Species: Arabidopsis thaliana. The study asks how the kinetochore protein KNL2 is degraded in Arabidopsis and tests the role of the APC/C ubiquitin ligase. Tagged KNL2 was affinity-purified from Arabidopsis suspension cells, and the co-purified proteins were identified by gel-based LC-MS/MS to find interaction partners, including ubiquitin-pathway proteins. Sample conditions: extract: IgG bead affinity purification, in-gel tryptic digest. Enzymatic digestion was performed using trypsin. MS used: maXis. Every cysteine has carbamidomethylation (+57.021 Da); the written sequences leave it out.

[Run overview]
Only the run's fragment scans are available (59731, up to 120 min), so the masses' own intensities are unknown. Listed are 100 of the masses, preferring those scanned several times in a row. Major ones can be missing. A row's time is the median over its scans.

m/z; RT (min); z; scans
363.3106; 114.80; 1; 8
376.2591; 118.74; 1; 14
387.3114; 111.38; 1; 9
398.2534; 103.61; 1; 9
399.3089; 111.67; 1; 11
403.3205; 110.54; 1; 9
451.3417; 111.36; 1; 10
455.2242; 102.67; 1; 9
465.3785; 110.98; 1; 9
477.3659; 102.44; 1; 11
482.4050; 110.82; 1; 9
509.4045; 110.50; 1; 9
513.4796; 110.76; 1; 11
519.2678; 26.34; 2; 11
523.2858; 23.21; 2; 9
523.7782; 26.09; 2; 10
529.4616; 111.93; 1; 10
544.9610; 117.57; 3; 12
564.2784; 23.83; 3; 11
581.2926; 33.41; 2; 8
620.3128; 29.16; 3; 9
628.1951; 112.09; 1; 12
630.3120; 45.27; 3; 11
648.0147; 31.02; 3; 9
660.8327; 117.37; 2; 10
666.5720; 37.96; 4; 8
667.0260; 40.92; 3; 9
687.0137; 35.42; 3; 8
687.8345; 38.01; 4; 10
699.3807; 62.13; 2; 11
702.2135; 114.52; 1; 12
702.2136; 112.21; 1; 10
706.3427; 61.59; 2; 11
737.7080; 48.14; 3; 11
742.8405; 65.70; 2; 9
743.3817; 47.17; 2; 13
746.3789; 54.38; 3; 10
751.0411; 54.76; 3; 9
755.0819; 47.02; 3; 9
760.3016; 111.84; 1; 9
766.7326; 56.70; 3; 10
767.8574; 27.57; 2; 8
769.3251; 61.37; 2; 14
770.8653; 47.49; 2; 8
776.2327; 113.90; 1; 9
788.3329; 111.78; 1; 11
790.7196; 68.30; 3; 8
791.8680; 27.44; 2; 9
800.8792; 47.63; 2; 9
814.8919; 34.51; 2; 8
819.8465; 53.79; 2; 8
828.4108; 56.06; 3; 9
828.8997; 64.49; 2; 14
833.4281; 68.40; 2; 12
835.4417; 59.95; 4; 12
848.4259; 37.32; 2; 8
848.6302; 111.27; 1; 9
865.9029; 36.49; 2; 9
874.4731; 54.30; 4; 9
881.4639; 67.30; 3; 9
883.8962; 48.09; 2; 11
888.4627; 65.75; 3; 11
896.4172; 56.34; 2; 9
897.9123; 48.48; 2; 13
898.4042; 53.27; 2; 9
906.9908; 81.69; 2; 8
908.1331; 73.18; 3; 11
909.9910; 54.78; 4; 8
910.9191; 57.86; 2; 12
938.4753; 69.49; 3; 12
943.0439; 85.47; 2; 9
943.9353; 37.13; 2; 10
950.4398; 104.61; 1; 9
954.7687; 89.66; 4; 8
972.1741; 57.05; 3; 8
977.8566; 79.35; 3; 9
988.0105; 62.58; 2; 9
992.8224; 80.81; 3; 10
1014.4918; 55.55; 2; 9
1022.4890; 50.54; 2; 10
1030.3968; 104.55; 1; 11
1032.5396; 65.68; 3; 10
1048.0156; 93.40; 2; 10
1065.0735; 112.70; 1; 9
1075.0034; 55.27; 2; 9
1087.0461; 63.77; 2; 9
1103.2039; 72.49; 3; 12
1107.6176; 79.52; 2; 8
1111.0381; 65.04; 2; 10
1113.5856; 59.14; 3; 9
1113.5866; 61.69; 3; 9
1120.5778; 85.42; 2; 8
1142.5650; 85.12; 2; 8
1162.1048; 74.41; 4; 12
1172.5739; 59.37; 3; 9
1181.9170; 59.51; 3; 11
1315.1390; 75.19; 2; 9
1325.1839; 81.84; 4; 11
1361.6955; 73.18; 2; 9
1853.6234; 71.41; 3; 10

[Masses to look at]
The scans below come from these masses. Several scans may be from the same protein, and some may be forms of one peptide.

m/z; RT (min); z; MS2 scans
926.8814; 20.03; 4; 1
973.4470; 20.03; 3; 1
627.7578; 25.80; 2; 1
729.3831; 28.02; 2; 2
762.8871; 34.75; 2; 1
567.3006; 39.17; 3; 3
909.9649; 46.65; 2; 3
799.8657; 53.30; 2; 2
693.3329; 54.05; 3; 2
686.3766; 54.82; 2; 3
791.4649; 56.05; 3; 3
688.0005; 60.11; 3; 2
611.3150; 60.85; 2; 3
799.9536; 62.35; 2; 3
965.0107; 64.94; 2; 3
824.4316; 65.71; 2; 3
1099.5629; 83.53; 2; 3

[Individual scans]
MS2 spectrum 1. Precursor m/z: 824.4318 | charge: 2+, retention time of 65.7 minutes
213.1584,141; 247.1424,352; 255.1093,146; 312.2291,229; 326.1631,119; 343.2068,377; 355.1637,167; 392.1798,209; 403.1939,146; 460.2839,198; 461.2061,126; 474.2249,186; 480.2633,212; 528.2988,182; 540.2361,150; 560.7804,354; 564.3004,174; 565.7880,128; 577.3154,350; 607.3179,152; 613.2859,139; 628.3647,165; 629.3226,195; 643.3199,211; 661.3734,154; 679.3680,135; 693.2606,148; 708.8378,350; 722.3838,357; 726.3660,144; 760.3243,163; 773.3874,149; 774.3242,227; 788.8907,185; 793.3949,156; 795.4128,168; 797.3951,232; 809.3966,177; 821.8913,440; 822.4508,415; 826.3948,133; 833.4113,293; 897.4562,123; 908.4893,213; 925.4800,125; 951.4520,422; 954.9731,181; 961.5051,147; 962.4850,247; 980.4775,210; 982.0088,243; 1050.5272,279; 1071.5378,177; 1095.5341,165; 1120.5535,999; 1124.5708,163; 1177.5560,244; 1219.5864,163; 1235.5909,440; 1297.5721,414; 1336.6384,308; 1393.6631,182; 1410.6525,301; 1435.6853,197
Best hit: IVVTDPDSVFDALTR [confident, 99%]
Fragment matches: y4+ 460.28; y6+ 722.38; y8+ 908.49; y10+ 1120.55; y10++ 560.78; y11+ 1235.59; y12+ 1336.64; y13+ 1435.69; b2+ 213.16; b3+ 312.23; b5+ 528.30; b8-H2O+ 809.40

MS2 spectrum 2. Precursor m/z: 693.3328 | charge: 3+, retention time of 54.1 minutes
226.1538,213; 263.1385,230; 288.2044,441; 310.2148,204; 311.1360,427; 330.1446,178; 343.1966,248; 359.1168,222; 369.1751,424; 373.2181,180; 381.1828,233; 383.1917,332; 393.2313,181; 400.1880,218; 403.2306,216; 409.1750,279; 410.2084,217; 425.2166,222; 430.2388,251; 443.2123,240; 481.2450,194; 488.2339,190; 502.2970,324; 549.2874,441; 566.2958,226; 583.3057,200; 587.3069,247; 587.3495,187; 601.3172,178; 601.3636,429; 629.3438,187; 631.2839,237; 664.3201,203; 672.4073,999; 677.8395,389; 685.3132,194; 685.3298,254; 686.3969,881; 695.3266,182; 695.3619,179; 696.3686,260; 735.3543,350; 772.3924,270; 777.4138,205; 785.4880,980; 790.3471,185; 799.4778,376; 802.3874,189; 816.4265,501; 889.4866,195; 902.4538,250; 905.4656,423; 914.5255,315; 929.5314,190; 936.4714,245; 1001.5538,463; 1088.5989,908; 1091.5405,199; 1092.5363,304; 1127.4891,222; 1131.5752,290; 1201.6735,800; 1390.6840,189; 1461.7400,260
Best hit: [Acetyl]-M[Oxidation]EGAAVAEGLWGLADHHQK [fairly confident, 90%]
Fragment matches: y4+ 549.29; y5+ 664.32; y6+ 735.35; y8+ 905.47; y9+ 1091.54; y12+ 1390.68; y13+ 1461.74; y15++ 816.43; y17+++ 587.31; y14-NH3++ 772.39; y18-NH3++ 936.47
Likely co-fragmented peptide: AILSSEIAVVDLR (2+, m/z 693.40): y2+ 288.20; y3+ 403.23; y4+ 502.30; b6+ 601.32; y6+ 672.41; y7+ 785.49; y10+ 1088.60

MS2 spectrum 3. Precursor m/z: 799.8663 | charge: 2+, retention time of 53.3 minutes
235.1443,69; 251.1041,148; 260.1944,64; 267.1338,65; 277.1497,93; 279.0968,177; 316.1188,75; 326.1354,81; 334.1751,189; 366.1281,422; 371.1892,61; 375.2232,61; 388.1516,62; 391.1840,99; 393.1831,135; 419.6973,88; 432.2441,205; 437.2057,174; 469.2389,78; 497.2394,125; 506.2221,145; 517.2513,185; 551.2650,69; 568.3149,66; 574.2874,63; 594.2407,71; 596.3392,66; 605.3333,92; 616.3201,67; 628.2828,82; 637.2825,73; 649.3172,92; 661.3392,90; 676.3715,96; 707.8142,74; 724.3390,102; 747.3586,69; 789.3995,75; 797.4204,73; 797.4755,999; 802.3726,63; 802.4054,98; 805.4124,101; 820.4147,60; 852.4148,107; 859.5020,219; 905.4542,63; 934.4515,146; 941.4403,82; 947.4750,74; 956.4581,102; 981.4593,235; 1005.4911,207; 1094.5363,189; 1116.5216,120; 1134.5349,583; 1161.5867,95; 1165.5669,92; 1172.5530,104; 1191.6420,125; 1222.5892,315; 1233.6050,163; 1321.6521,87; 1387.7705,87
Best hit: SDYVEAEEALVDMK [confident, 99%]
Fragment matches: y3+ 393.18; y5+ 605.33; y6+ 676.37; y7+ 805.41; y8+ 934.45; y9+ 1005.49; y10+ 1134.53; y11+ 1233.61; b3+ 366.13; b5+ 594.24; y10-H2O+ 1116.52

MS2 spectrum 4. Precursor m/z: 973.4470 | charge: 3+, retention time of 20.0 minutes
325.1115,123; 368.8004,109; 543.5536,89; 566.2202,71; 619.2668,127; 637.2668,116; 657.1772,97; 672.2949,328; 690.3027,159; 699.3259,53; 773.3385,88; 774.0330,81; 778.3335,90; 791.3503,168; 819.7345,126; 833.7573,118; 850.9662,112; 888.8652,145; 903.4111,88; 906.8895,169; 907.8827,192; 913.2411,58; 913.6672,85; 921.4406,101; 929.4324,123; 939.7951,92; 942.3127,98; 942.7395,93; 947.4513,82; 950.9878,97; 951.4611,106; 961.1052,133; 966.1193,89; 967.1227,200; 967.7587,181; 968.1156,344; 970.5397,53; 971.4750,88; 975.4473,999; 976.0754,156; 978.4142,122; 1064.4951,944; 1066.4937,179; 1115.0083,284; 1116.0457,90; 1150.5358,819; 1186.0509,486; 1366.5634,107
Best hit: GSASSSAAATPTSSSGSSGSASGKPSVSSQM[Oxidation]AK [tentative, 60%]
Fragment matches: y23++ 1064.50; y24++ 1115.01; y25++ 1150.54; y26++ 1186.05; b8+ 619.27; b9+ 690.30; b10+ 791.35; b9-H2O+ 672.29; b10-H2O+ 773.34

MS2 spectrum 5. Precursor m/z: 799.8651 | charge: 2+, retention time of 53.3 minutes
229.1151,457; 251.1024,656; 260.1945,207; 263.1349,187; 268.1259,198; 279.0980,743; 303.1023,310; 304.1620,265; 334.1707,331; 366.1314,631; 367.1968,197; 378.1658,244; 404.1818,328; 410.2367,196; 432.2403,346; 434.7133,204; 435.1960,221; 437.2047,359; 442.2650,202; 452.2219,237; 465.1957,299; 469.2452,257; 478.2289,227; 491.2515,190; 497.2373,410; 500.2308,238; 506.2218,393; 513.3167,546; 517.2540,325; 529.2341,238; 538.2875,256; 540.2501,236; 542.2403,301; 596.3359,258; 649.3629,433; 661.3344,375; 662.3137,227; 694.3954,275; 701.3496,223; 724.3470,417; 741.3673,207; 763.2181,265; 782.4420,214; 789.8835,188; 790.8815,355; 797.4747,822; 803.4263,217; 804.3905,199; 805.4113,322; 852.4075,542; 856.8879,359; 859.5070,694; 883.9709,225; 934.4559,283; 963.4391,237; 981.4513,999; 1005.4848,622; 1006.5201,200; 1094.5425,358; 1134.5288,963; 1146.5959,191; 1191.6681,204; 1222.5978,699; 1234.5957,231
Same precursor as scan 3 and at about the same time. Recurring here: scan 3's b3+, y7+, y8+, y9+ and y10+.
Best hit: SDYVEAEEALVDMK [fairly confident, 90%]
Fragment matches: y7+ 805.41; y8+ 934.46; y9+ 1005.48; y10+ 1134.53; b3+ 366.13; b4+ 465.20; a4+ 437.20

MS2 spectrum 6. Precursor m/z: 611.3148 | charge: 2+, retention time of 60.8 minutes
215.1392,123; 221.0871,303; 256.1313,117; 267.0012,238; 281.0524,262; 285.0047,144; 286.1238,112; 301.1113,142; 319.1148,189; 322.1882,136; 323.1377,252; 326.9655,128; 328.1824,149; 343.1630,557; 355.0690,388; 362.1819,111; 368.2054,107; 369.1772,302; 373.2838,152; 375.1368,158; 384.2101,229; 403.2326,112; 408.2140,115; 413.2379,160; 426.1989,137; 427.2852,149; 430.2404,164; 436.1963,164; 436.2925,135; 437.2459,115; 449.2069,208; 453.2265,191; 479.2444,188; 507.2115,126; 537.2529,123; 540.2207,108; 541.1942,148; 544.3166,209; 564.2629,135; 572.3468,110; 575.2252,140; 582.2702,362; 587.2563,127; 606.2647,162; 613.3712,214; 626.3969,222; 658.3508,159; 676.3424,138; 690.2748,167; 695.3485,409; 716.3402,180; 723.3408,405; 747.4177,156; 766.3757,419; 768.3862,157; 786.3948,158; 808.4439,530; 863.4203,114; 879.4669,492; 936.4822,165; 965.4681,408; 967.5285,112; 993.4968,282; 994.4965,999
Best hit: LNDALLEMFR [fairly confident, 90%]
Fragment matches: y2+ 322.19; y3+ 453.23; y4+ 582.27; y5+ 695.35; y6+ 808.44; y7+ 879.47; y8+ 994.50; b3+ 343.16; y3-NH3+ 436.20; y4-H2O+ 564.26; internal NDA 301.11; internal DALL 413.24

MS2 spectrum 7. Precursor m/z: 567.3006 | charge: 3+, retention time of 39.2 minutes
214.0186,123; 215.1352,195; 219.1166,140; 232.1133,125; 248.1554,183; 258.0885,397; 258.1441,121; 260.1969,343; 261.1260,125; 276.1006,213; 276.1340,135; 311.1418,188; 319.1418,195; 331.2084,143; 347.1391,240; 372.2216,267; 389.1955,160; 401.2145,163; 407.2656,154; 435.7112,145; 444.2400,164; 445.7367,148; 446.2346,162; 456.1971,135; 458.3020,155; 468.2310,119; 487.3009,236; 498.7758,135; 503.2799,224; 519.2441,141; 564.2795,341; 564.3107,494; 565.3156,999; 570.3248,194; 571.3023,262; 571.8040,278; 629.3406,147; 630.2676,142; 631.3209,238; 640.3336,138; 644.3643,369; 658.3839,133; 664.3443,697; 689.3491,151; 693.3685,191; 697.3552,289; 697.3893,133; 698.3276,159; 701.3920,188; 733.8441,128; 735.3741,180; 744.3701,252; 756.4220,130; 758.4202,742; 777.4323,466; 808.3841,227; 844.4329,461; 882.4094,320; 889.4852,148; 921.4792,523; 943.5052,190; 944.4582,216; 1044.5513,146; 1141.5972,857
Best hit: LVGSMAPTVFGHQDIK [confident, 99%]
Fragment matches: y2+ 260.20; y4+ 503.28; y5+ 640.33; y6+ 697.36; y7+ 844.43; y8+ 943.51; y9+ 1044.55; y10+ 1141.60; y10++ 571.30; y14++ 744.37; y14-H2O++ 735.37; internal GSM-H2O 258.09; internal GSM 276.10; internal GSMA 347.14; y10++ isotope 571.80

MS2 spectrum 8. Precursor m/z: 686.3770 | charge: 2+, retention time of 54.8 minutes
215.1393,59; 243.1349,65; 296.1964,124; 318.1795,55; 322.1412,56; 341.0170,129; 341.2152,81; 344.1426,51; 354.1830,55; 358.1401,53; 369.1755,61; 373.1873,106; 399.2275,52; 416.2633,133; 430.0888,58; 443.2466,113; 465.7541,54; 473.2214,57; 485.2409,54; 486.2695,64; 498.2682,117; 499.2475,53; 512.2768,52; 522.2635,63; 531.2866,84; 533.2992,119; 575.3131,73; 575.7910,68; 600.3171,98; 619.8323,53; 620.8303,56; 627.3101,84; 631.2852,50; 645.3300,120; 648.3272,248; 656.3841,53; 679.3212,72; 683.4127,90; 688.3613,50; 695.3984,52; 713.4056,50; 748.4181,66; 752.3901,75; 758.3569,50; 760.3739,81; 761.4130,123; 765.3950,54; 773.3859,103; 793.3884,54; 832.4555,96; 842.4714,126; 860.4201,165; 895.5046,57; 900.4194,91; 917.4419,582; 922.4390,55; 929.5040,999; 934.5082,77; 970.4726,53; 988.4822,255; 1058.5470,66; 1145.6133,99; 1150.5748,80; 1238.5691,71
Best hit: LSLEPAIDSITGR [confident, 99%]
Fragment matches: y5+ 533.30; y6+ 648.33; y7+ 761.41; y8+ 832.46; y9+ 929.50; y10+ 1058.55; b4+ 443.25; y12-H2O++ 620.83; b3-H2O+ 296.20

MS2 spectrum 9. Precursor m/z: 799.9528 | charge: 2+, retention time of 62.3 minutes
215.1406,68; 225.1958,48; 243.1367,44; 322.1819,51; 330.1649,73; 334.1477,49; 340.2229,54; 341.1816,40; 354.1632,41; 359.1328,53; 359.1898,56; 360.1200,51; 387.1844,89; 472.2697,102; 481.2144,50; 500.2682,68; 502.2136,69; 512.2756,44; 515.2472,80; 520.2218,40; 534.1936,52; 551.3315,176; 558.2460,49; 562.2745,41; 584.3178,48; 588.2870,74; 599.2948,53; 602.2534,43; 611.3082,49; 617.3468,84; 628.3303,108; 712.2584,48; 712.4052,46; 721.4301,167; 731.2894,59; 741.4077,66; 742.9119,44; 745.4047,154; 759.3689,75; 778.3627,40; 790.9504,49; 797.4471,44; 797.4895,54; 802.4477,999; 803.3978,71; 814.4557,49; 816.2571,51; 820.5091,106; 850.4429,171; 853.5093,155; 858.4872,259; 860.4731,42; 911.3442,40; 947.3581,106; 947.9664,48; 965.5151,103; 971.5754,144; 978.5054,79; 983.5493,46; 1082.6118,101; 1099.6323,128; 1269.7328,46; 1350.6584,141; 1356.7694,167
Best hit: IESGLQIIQDELIK [confident, 99%]
Fragment matches: y5+ 617.35; y6+ 745.40; y7+ 858.49; y8+ 971.58; y9+ 1099.63; y11+ 1269.73; y12+ 1356.77; b2+ 243.14; b3+ 330.16; b4+ 387.18; b5+ 500.27; b6+ 628.33; b7+ 741.41; y9-NH3+ 1082.61; b6-NH3+ 611.31; b9-NH3+ 965.52; a2+ 215.14; a4+ 359.19; precursor-H2O++ 790.95

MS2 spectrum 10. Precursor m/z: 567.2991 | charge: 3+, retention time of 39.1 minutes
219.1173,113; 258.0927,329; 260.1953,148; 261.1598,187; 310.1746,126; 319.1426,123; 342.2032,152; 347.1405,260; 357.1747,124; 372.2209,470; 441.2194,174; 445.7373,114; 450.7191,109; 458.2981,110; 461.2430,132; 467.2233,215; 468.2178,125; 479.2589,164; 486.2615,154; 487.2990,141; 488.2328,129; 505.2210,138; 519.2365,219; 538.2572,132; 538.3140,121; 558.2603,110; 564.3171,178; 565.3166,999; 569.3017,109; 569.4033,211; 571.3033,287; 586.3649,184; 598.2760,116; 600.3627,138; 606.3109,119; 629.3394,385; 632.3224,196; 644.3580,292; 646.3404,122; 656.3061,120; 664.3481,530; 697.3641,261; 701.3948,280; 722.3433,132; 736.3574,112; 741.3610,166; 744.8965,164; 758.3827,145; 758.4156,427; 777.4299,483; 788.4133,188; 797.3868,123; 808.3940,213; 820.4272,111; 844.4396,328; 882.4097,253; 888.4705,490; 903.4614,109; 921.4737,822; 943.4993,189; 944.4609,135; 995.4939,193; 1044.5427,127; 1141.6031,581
The same precursor as scan 7 and at about the same time. Shared peaks include scan 7's y2+, y6+, y7+, y8+, y9+, y10+ and y10++.
Best hit: LVGSMAPTVFGHQDIK [fairly confident, 90%]
Fragment matches: y2+ 260.20; y6+ 697.36; y7+ 844.44; y8+ 943.50; y9+ 1044.54; y10+ 1141.60; y10++ 571.30; y4-NH3+ 486.26

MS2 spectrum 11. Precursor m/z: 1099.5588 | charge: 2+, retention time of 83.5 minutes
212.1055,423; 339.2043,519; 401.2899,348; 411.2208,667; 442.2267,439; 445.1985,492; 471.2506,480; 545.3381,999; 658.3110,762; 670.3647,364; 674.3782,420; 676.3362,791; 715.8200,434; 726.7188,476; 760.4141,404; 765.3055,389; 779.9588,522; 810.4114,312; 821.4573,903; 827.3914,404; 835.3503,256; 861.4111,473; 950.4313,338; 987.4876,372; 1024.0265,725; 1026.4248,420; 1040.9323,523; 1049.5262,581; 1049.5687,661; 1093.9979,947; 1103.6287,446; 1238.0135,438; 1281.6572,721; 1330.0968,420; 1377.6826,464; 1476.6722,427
Best hit: GASFAEIIQMTDIFEGSIIR [fairly confident, 90%]
Fragment matches: y3+ 401.29; y7+ 821.46; y9+ 1049.57; y11+ 1281.66; b7+ 676.34; b13+ 1377.68

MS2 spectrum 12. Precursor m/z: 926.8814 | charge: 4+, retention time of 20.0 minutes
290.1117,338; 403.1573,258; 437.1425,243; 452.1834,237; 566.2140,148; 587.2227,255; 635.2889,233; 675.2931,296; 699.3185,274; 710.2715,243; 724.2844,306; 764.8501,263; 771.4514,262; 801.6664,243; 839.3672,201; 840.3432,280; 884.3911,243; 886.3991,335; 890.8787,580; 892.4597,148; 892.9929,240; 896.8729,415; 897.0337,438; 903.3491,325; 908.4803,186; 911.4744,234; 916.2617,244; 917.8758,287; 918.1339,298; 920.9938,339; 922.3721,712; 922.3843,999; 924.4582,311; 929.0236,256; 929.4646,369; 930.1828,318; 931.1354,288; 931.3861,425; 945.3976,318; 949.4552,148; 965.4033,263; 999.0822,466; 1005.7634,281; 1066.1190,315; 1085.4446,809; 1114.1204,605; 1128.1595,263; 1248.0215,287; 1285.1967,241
Best hit: unknown

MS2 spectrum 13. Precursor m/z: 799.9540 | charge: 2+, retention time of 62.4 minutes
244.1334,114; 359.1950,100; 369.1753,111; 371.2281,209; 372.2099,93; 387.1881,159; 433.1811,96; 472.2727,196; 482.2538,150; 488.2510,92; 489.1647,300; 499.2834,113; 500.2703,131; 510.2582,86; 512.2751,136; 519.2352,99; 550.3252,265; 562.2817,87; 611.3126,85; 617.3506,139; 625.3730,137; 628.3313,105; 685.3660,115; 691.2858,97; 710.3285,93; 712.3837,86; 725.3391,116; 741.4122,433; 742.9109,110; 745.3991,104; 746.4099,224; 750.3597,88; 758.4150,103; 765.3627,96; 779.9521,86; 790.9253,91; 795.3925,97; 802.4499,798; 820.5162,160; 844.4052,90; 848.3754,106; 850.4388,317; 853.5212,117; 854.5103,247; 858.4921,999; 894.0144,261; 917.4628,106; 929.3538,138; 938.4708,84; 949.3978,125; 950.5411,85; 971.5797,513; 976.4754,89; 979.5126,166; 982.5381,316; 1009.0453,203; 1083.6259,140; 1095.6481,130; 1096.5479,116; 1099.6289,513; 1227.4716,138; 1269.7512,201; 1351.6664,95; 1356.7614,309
The same precursor as scan 9 and at about the same time. Recurring here: that scan's b7+, y5+, y6+, y7+, y8+, y9+, y11+ and y12+.
Best hit: IESGLQIIQDELIK [confident, 99%]
Fragment matches: y5+ 617.35; y6+ 745.40; y7+ 858.49; y8+ 971.58; y9+ 1099.63; y9++ 550.33; y11+ 1269.75; y12+ 1356.76; b4+ 387.19; b5+ 500.27; b6+ 628.33; b7+ 741.41; b8+ 854.51; b9+ 982.54; b4-H2O+ 369.18; b5-H2O+ 482.25; b6-NH3+ 611.31; a4+ 359.20; a5+ 472.27

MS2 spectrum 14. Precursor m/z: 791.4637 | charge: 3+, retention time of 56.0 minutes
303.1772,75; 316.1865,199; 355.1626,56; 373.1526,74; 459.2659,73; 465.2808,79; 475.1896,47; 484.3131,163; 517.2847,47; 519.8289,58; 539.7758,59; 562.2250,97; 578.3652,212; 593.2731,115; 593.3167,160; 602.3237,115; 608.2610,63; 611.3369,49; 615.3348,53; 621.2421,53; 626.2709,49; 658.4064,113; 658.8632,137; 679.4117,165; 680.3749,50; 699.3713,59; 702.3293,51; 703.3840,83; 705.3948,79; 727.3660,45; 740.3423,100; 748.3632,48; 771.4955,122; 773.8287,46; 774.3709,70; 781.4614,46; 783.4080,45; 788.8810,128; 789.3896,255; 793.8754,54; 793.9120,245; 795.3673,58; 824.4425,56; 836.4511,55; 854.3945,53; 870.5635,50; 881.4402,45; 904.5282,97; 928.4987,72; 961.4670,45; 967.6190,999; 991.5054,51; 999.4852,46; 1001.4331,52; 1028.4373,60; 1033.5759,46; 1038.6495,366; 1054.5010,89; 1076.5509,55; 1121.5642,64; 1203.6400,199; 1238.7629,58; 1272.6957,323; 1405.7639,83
Best hit: THLLITPQETSIAPVITVTPLK [confident, 99%]
Fragment matches: y6+ 658.41; y7+ 771.50; y8+ 870.56; y9+ 967.62; y9++ 484.31; y10+ 1038.65; y10++ 519.83; y12+ 1238.76; b4+ 465.28; b5+ 578.37; b6+ 679.41; b8+ 904.53; b9+ 1033.58; b9++ 517.28; b11++ 611.34; b13+ 1405.76; b13++ 703.38; b11-H2O+ 1203.64; b11-H2O++ 602.32; b12-H2O++ 658.86; internal PQE 355.16

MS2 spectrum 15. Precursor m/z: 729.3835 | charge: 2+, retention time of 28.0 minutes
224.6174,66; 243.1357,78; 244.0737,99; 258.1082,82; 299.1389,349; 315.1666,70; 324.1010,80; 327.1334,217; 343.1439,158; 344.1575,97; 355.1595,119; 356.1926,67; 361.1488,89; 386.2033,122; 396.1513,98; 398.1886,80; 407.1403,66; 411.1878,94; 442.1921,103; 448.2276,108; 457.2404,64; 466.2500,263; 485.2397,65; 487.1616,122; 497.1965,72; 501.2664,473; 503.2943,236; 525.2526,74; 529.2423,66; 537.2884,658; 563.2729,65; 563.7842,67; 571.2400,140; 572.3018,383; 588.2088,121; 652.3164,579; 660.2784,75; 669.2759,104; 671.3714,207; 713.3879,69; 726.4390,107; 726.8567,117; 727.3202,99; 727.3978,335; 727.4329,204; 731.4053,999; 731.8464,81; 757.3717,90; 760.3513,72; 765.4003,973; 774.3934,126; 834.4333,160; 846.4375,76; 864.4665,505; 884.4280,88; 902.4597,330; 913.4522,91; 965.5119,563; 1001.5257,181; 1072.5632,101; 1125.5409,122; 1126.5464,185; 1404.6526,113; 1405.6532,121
Best hit: VTNAAVQQDVDAVK [fairly confident, 90%]
Fragment matches: y7+ 774.39; y8+ 902.46; y9+ 1001.53; y9++ 501.27; y10+ 1072.56; y11++ 572.30; b3+ 315.17; b4+ 386.20; b5+ 457.24; y7-NH3+ 757.37

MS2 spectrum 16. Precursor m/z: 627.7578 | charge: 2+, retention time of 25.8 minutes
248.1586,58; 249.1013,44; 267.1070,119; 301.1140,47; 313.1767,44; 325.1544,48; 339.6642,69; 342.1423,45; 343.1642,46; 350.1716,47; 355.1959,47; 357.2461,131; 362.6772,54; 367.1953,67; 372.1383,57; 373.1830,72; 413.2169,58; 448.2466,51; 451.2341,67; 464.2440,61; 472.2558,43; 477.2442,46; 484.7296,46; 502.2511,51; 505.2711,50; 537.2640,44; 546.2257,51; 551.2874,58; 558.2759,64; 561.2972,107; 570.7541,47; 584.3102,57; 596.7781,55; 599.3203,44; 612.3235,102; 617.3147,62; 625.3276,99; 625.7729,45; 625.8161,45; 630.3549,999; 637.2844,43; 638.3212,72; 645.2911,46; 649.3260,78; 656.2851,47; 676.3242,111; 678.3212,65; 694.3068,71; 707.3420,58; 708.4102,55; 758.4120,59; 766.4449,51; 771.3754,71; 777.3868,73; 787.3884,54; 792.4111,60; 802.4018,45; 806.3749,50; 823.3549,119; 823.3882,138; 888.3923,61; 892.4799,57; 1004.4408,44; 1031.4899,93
Best hit: GNEMENEEFR [fairly confident, 90%]
Fragment matches: y3+ 451.23; y5+ 694.31; y6+ 823.35; b3+ 301.11

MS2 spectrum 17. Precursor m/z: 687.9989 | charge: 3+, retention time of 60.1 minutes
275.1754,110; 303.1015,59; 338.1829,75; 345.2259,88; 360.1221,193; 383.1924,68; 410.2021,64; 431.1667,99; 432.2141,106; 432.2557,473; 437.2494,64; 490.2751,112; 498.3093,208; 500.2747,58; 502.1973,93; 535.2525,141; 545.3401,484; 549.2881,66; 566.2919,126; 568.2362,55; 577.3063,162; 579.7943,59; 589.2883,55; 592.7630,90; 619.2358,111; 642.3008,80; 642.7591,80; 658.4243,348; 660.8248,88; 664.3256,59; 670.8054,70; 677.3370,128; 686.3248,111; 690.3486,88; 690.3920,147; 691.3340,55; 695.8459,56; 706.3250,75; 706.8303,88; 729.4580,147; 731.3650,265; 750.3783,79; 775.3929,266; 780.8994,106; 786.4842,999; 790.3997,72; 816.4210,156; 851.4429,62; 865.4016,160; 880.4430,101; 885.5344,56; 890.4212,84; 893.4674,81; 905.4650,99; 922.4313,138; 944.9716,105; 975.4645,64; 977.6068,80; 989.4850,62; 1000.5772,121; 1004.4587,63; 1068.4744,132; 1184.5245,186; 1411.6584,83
Compared with scan 2, the neutral mass is about 16.00 Da lighter. Shared peaks include scan 2's y4+, y5+, y8+ and y15++.
Best hit: [Acetyl]-MEGAAVAEGLWGLADHHQK [confident, 99%]
Fragment matches: y2+ 275.18; y4+ 549.29; y5+ 664.33; y8+ 905.47; y12++ 695.85; y13++ 731.37; y14++ 780.90; y15++ 816.42; y17++ 880.44; y18++ 944.97; b2+ 303.10; b3+ 360.12; b4+ 431.17; b5+ 502.20

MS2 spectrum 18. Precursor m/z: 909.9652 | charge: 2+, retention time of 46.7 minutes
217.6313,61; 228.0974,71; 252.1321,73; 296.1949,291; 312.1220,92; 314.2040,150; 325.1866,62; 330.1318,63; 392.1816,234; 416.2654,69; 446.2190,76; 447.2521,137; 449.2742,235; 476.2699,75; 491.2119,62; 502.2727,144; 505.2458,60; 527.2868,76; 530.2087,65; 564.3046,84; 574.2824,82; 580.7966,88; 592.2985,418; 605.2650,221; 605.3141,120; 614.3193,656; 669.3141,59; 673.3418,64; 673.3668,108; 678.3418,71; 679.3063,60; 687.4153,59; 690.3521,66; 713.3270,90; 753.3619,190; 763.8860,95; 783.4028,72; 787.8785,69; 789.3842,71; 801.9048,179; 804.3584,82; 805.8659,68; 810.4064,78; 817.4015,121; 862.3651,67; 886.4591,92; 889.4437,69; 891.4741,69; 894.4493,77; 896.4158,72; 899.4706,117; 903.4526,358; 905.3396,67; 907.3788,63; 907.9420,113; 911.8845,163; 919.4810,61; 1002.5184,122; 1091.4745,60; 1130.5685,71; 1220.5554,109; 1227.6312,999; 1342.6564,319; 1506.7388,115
Best hit: LSIYDPQVTEEQIQR [tentative, 50%] / ISIYDPQVTEEQIQR [tentative, 50%]
Fragment matches (best match): y3+ 416.27; y5+ 673.37; y7+ 903.45; y8+ 1002.52; y9+ 1130.57; y10+ 1227.63; y10++ 614.32; y11+ 1342.66; y12++ 753.36; b3+ 314.20; b5+ 592.30; b7+ 817.40; y4-NH3+ 527.29; y10-H2O++ 605.31; b3-H2O+ 296.19; b5-H2O+ 574.28; a5+ 564.30; internal PQV 325.19; internal IYD 392.18

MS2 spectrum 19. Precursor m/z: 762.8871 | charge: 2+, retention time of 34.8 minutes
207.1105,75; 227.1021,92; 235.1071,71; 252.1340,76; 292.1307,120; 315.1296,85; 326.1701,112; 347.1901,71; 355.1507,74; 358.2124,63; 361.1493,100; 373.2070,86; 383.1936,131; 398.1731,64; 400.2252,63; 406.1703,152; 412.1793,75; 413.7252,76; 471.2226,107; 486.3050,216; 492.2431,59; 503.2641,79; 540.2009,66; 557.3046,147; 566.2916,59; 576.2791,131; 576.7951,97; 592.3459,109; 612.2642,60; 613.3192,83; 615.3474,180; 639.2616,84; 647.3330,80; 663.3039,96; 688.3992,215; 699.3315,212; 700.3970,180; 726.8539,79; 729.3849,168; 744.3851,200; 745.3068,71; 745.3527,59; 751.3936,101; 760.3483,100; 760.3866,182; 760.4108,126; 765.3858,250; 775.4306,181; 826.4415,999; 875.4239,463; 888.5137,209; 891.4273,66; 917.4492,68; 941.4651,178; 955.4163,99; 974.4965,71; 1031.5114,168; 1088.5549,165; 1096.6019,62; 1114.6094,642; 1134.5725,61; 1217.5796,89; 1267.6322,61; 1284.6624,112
Best hit: GATSGPLDPPAGEISR [fairly confident, 90%]
Fragment matches: y7+ 729.38; y8+ 826.44; y8++ 413.73; y9+ 941.47; b6+ 471.22; b8+ 699.33; y3-NH3+ 358.21; y11-NH3+ 1134.57; b7-H2O+ 566.29; b10-H2O+ 875.42; internal PLD 326.17; internal GPLD 383.19

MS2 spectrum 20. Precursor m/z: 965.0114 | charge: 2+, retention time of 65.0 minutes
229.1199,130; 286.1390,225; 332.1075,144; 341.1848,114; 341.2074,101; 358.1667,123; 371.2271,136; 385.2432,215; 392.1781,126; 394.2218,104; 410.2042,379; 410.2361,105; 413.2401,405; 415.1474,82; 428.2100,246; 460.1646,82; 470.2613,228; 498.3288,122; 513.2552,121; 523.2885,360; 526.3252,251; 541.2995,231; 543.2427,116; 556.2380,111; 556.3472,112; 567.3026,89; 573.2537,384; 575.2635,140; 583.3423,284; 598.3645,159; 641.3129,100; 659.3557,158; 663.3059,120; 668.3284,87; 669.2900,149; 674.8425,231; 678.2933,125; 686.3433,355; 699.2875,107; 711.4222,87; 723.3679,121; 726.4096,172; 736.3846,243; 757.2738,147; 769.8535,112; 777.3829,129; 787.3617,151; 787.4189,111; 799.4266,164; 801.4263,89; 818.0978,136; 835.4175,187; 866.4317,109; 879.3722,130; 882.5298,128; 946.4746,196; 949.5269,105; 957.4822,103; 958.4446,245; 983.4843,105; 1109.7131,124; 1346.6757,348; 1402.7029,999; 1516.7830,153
Best hit: unassigned

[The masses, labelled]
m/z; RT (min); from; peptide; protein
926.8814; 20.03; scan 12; unassigned; -
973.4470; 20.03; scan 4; GSASSSAAATPTSSSGSSGSASGKPSVSSQM[Oxidation]AK (uncertain); TTL3, if the peptide is right
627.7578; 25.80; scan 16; GNEMENEEFR; SCC4
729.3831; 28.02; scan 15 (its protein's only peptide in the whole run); VTNAAVQQDVDAVK; MS3 (rests on one peptide)
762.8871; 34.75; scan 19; GATSGPLDPPAGEISR; PLL1
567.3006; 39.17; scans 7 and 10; LVGSMAPTVFGHQDIK; MCM6
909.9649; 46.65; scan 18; LSIYDPQVTEEQIQR (I or L uncertain); UGD3 (or a close relative)
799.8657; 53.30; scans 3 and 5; SDYVEAEEALVDMK; SCC4
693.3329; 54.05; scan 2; [Acetyl]-M[Oxidation]EGAAVAEGLWGLADHHQK; SCC4
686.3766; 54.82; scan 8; LSLEPAIDSITGR; TTL3
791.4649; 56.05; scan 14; THLLITPQETSIAPVITVTPLK; DUF3
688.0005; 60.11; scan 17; [Acetyl]-MEGAAVAEGLWGLADHHQK; SCC4
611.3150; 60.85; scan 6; LNDALLEMFR; PLL1
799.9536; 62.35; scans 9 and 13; IESGLQIIQDELIK; SCC4
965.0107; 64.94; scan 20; unassigned; -
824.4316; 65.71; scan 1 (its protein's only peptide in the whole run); IVVTDPDSVFDALTR; EIF2A (rests on one peptide)
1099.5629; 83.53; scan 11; GASFAEIIQMTDIFEGSIIR; HEN2

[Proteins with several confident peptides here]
- Scans 2, 3, 5, 9, 13, 16 and 17: 4 peptides of Sister chromatid cohesion protein SCC4 (SCC4, Q9FGN7). These scans cover residues 1-19, 368-381, 423-436 and 629-638 of its 726 residues.
- Scans 6 and 19: 2 peptides of Protein phosphatase 2C 29 (PLL1, O82302). These scans cover residues 175-190 and 659-668 of its 783 residues.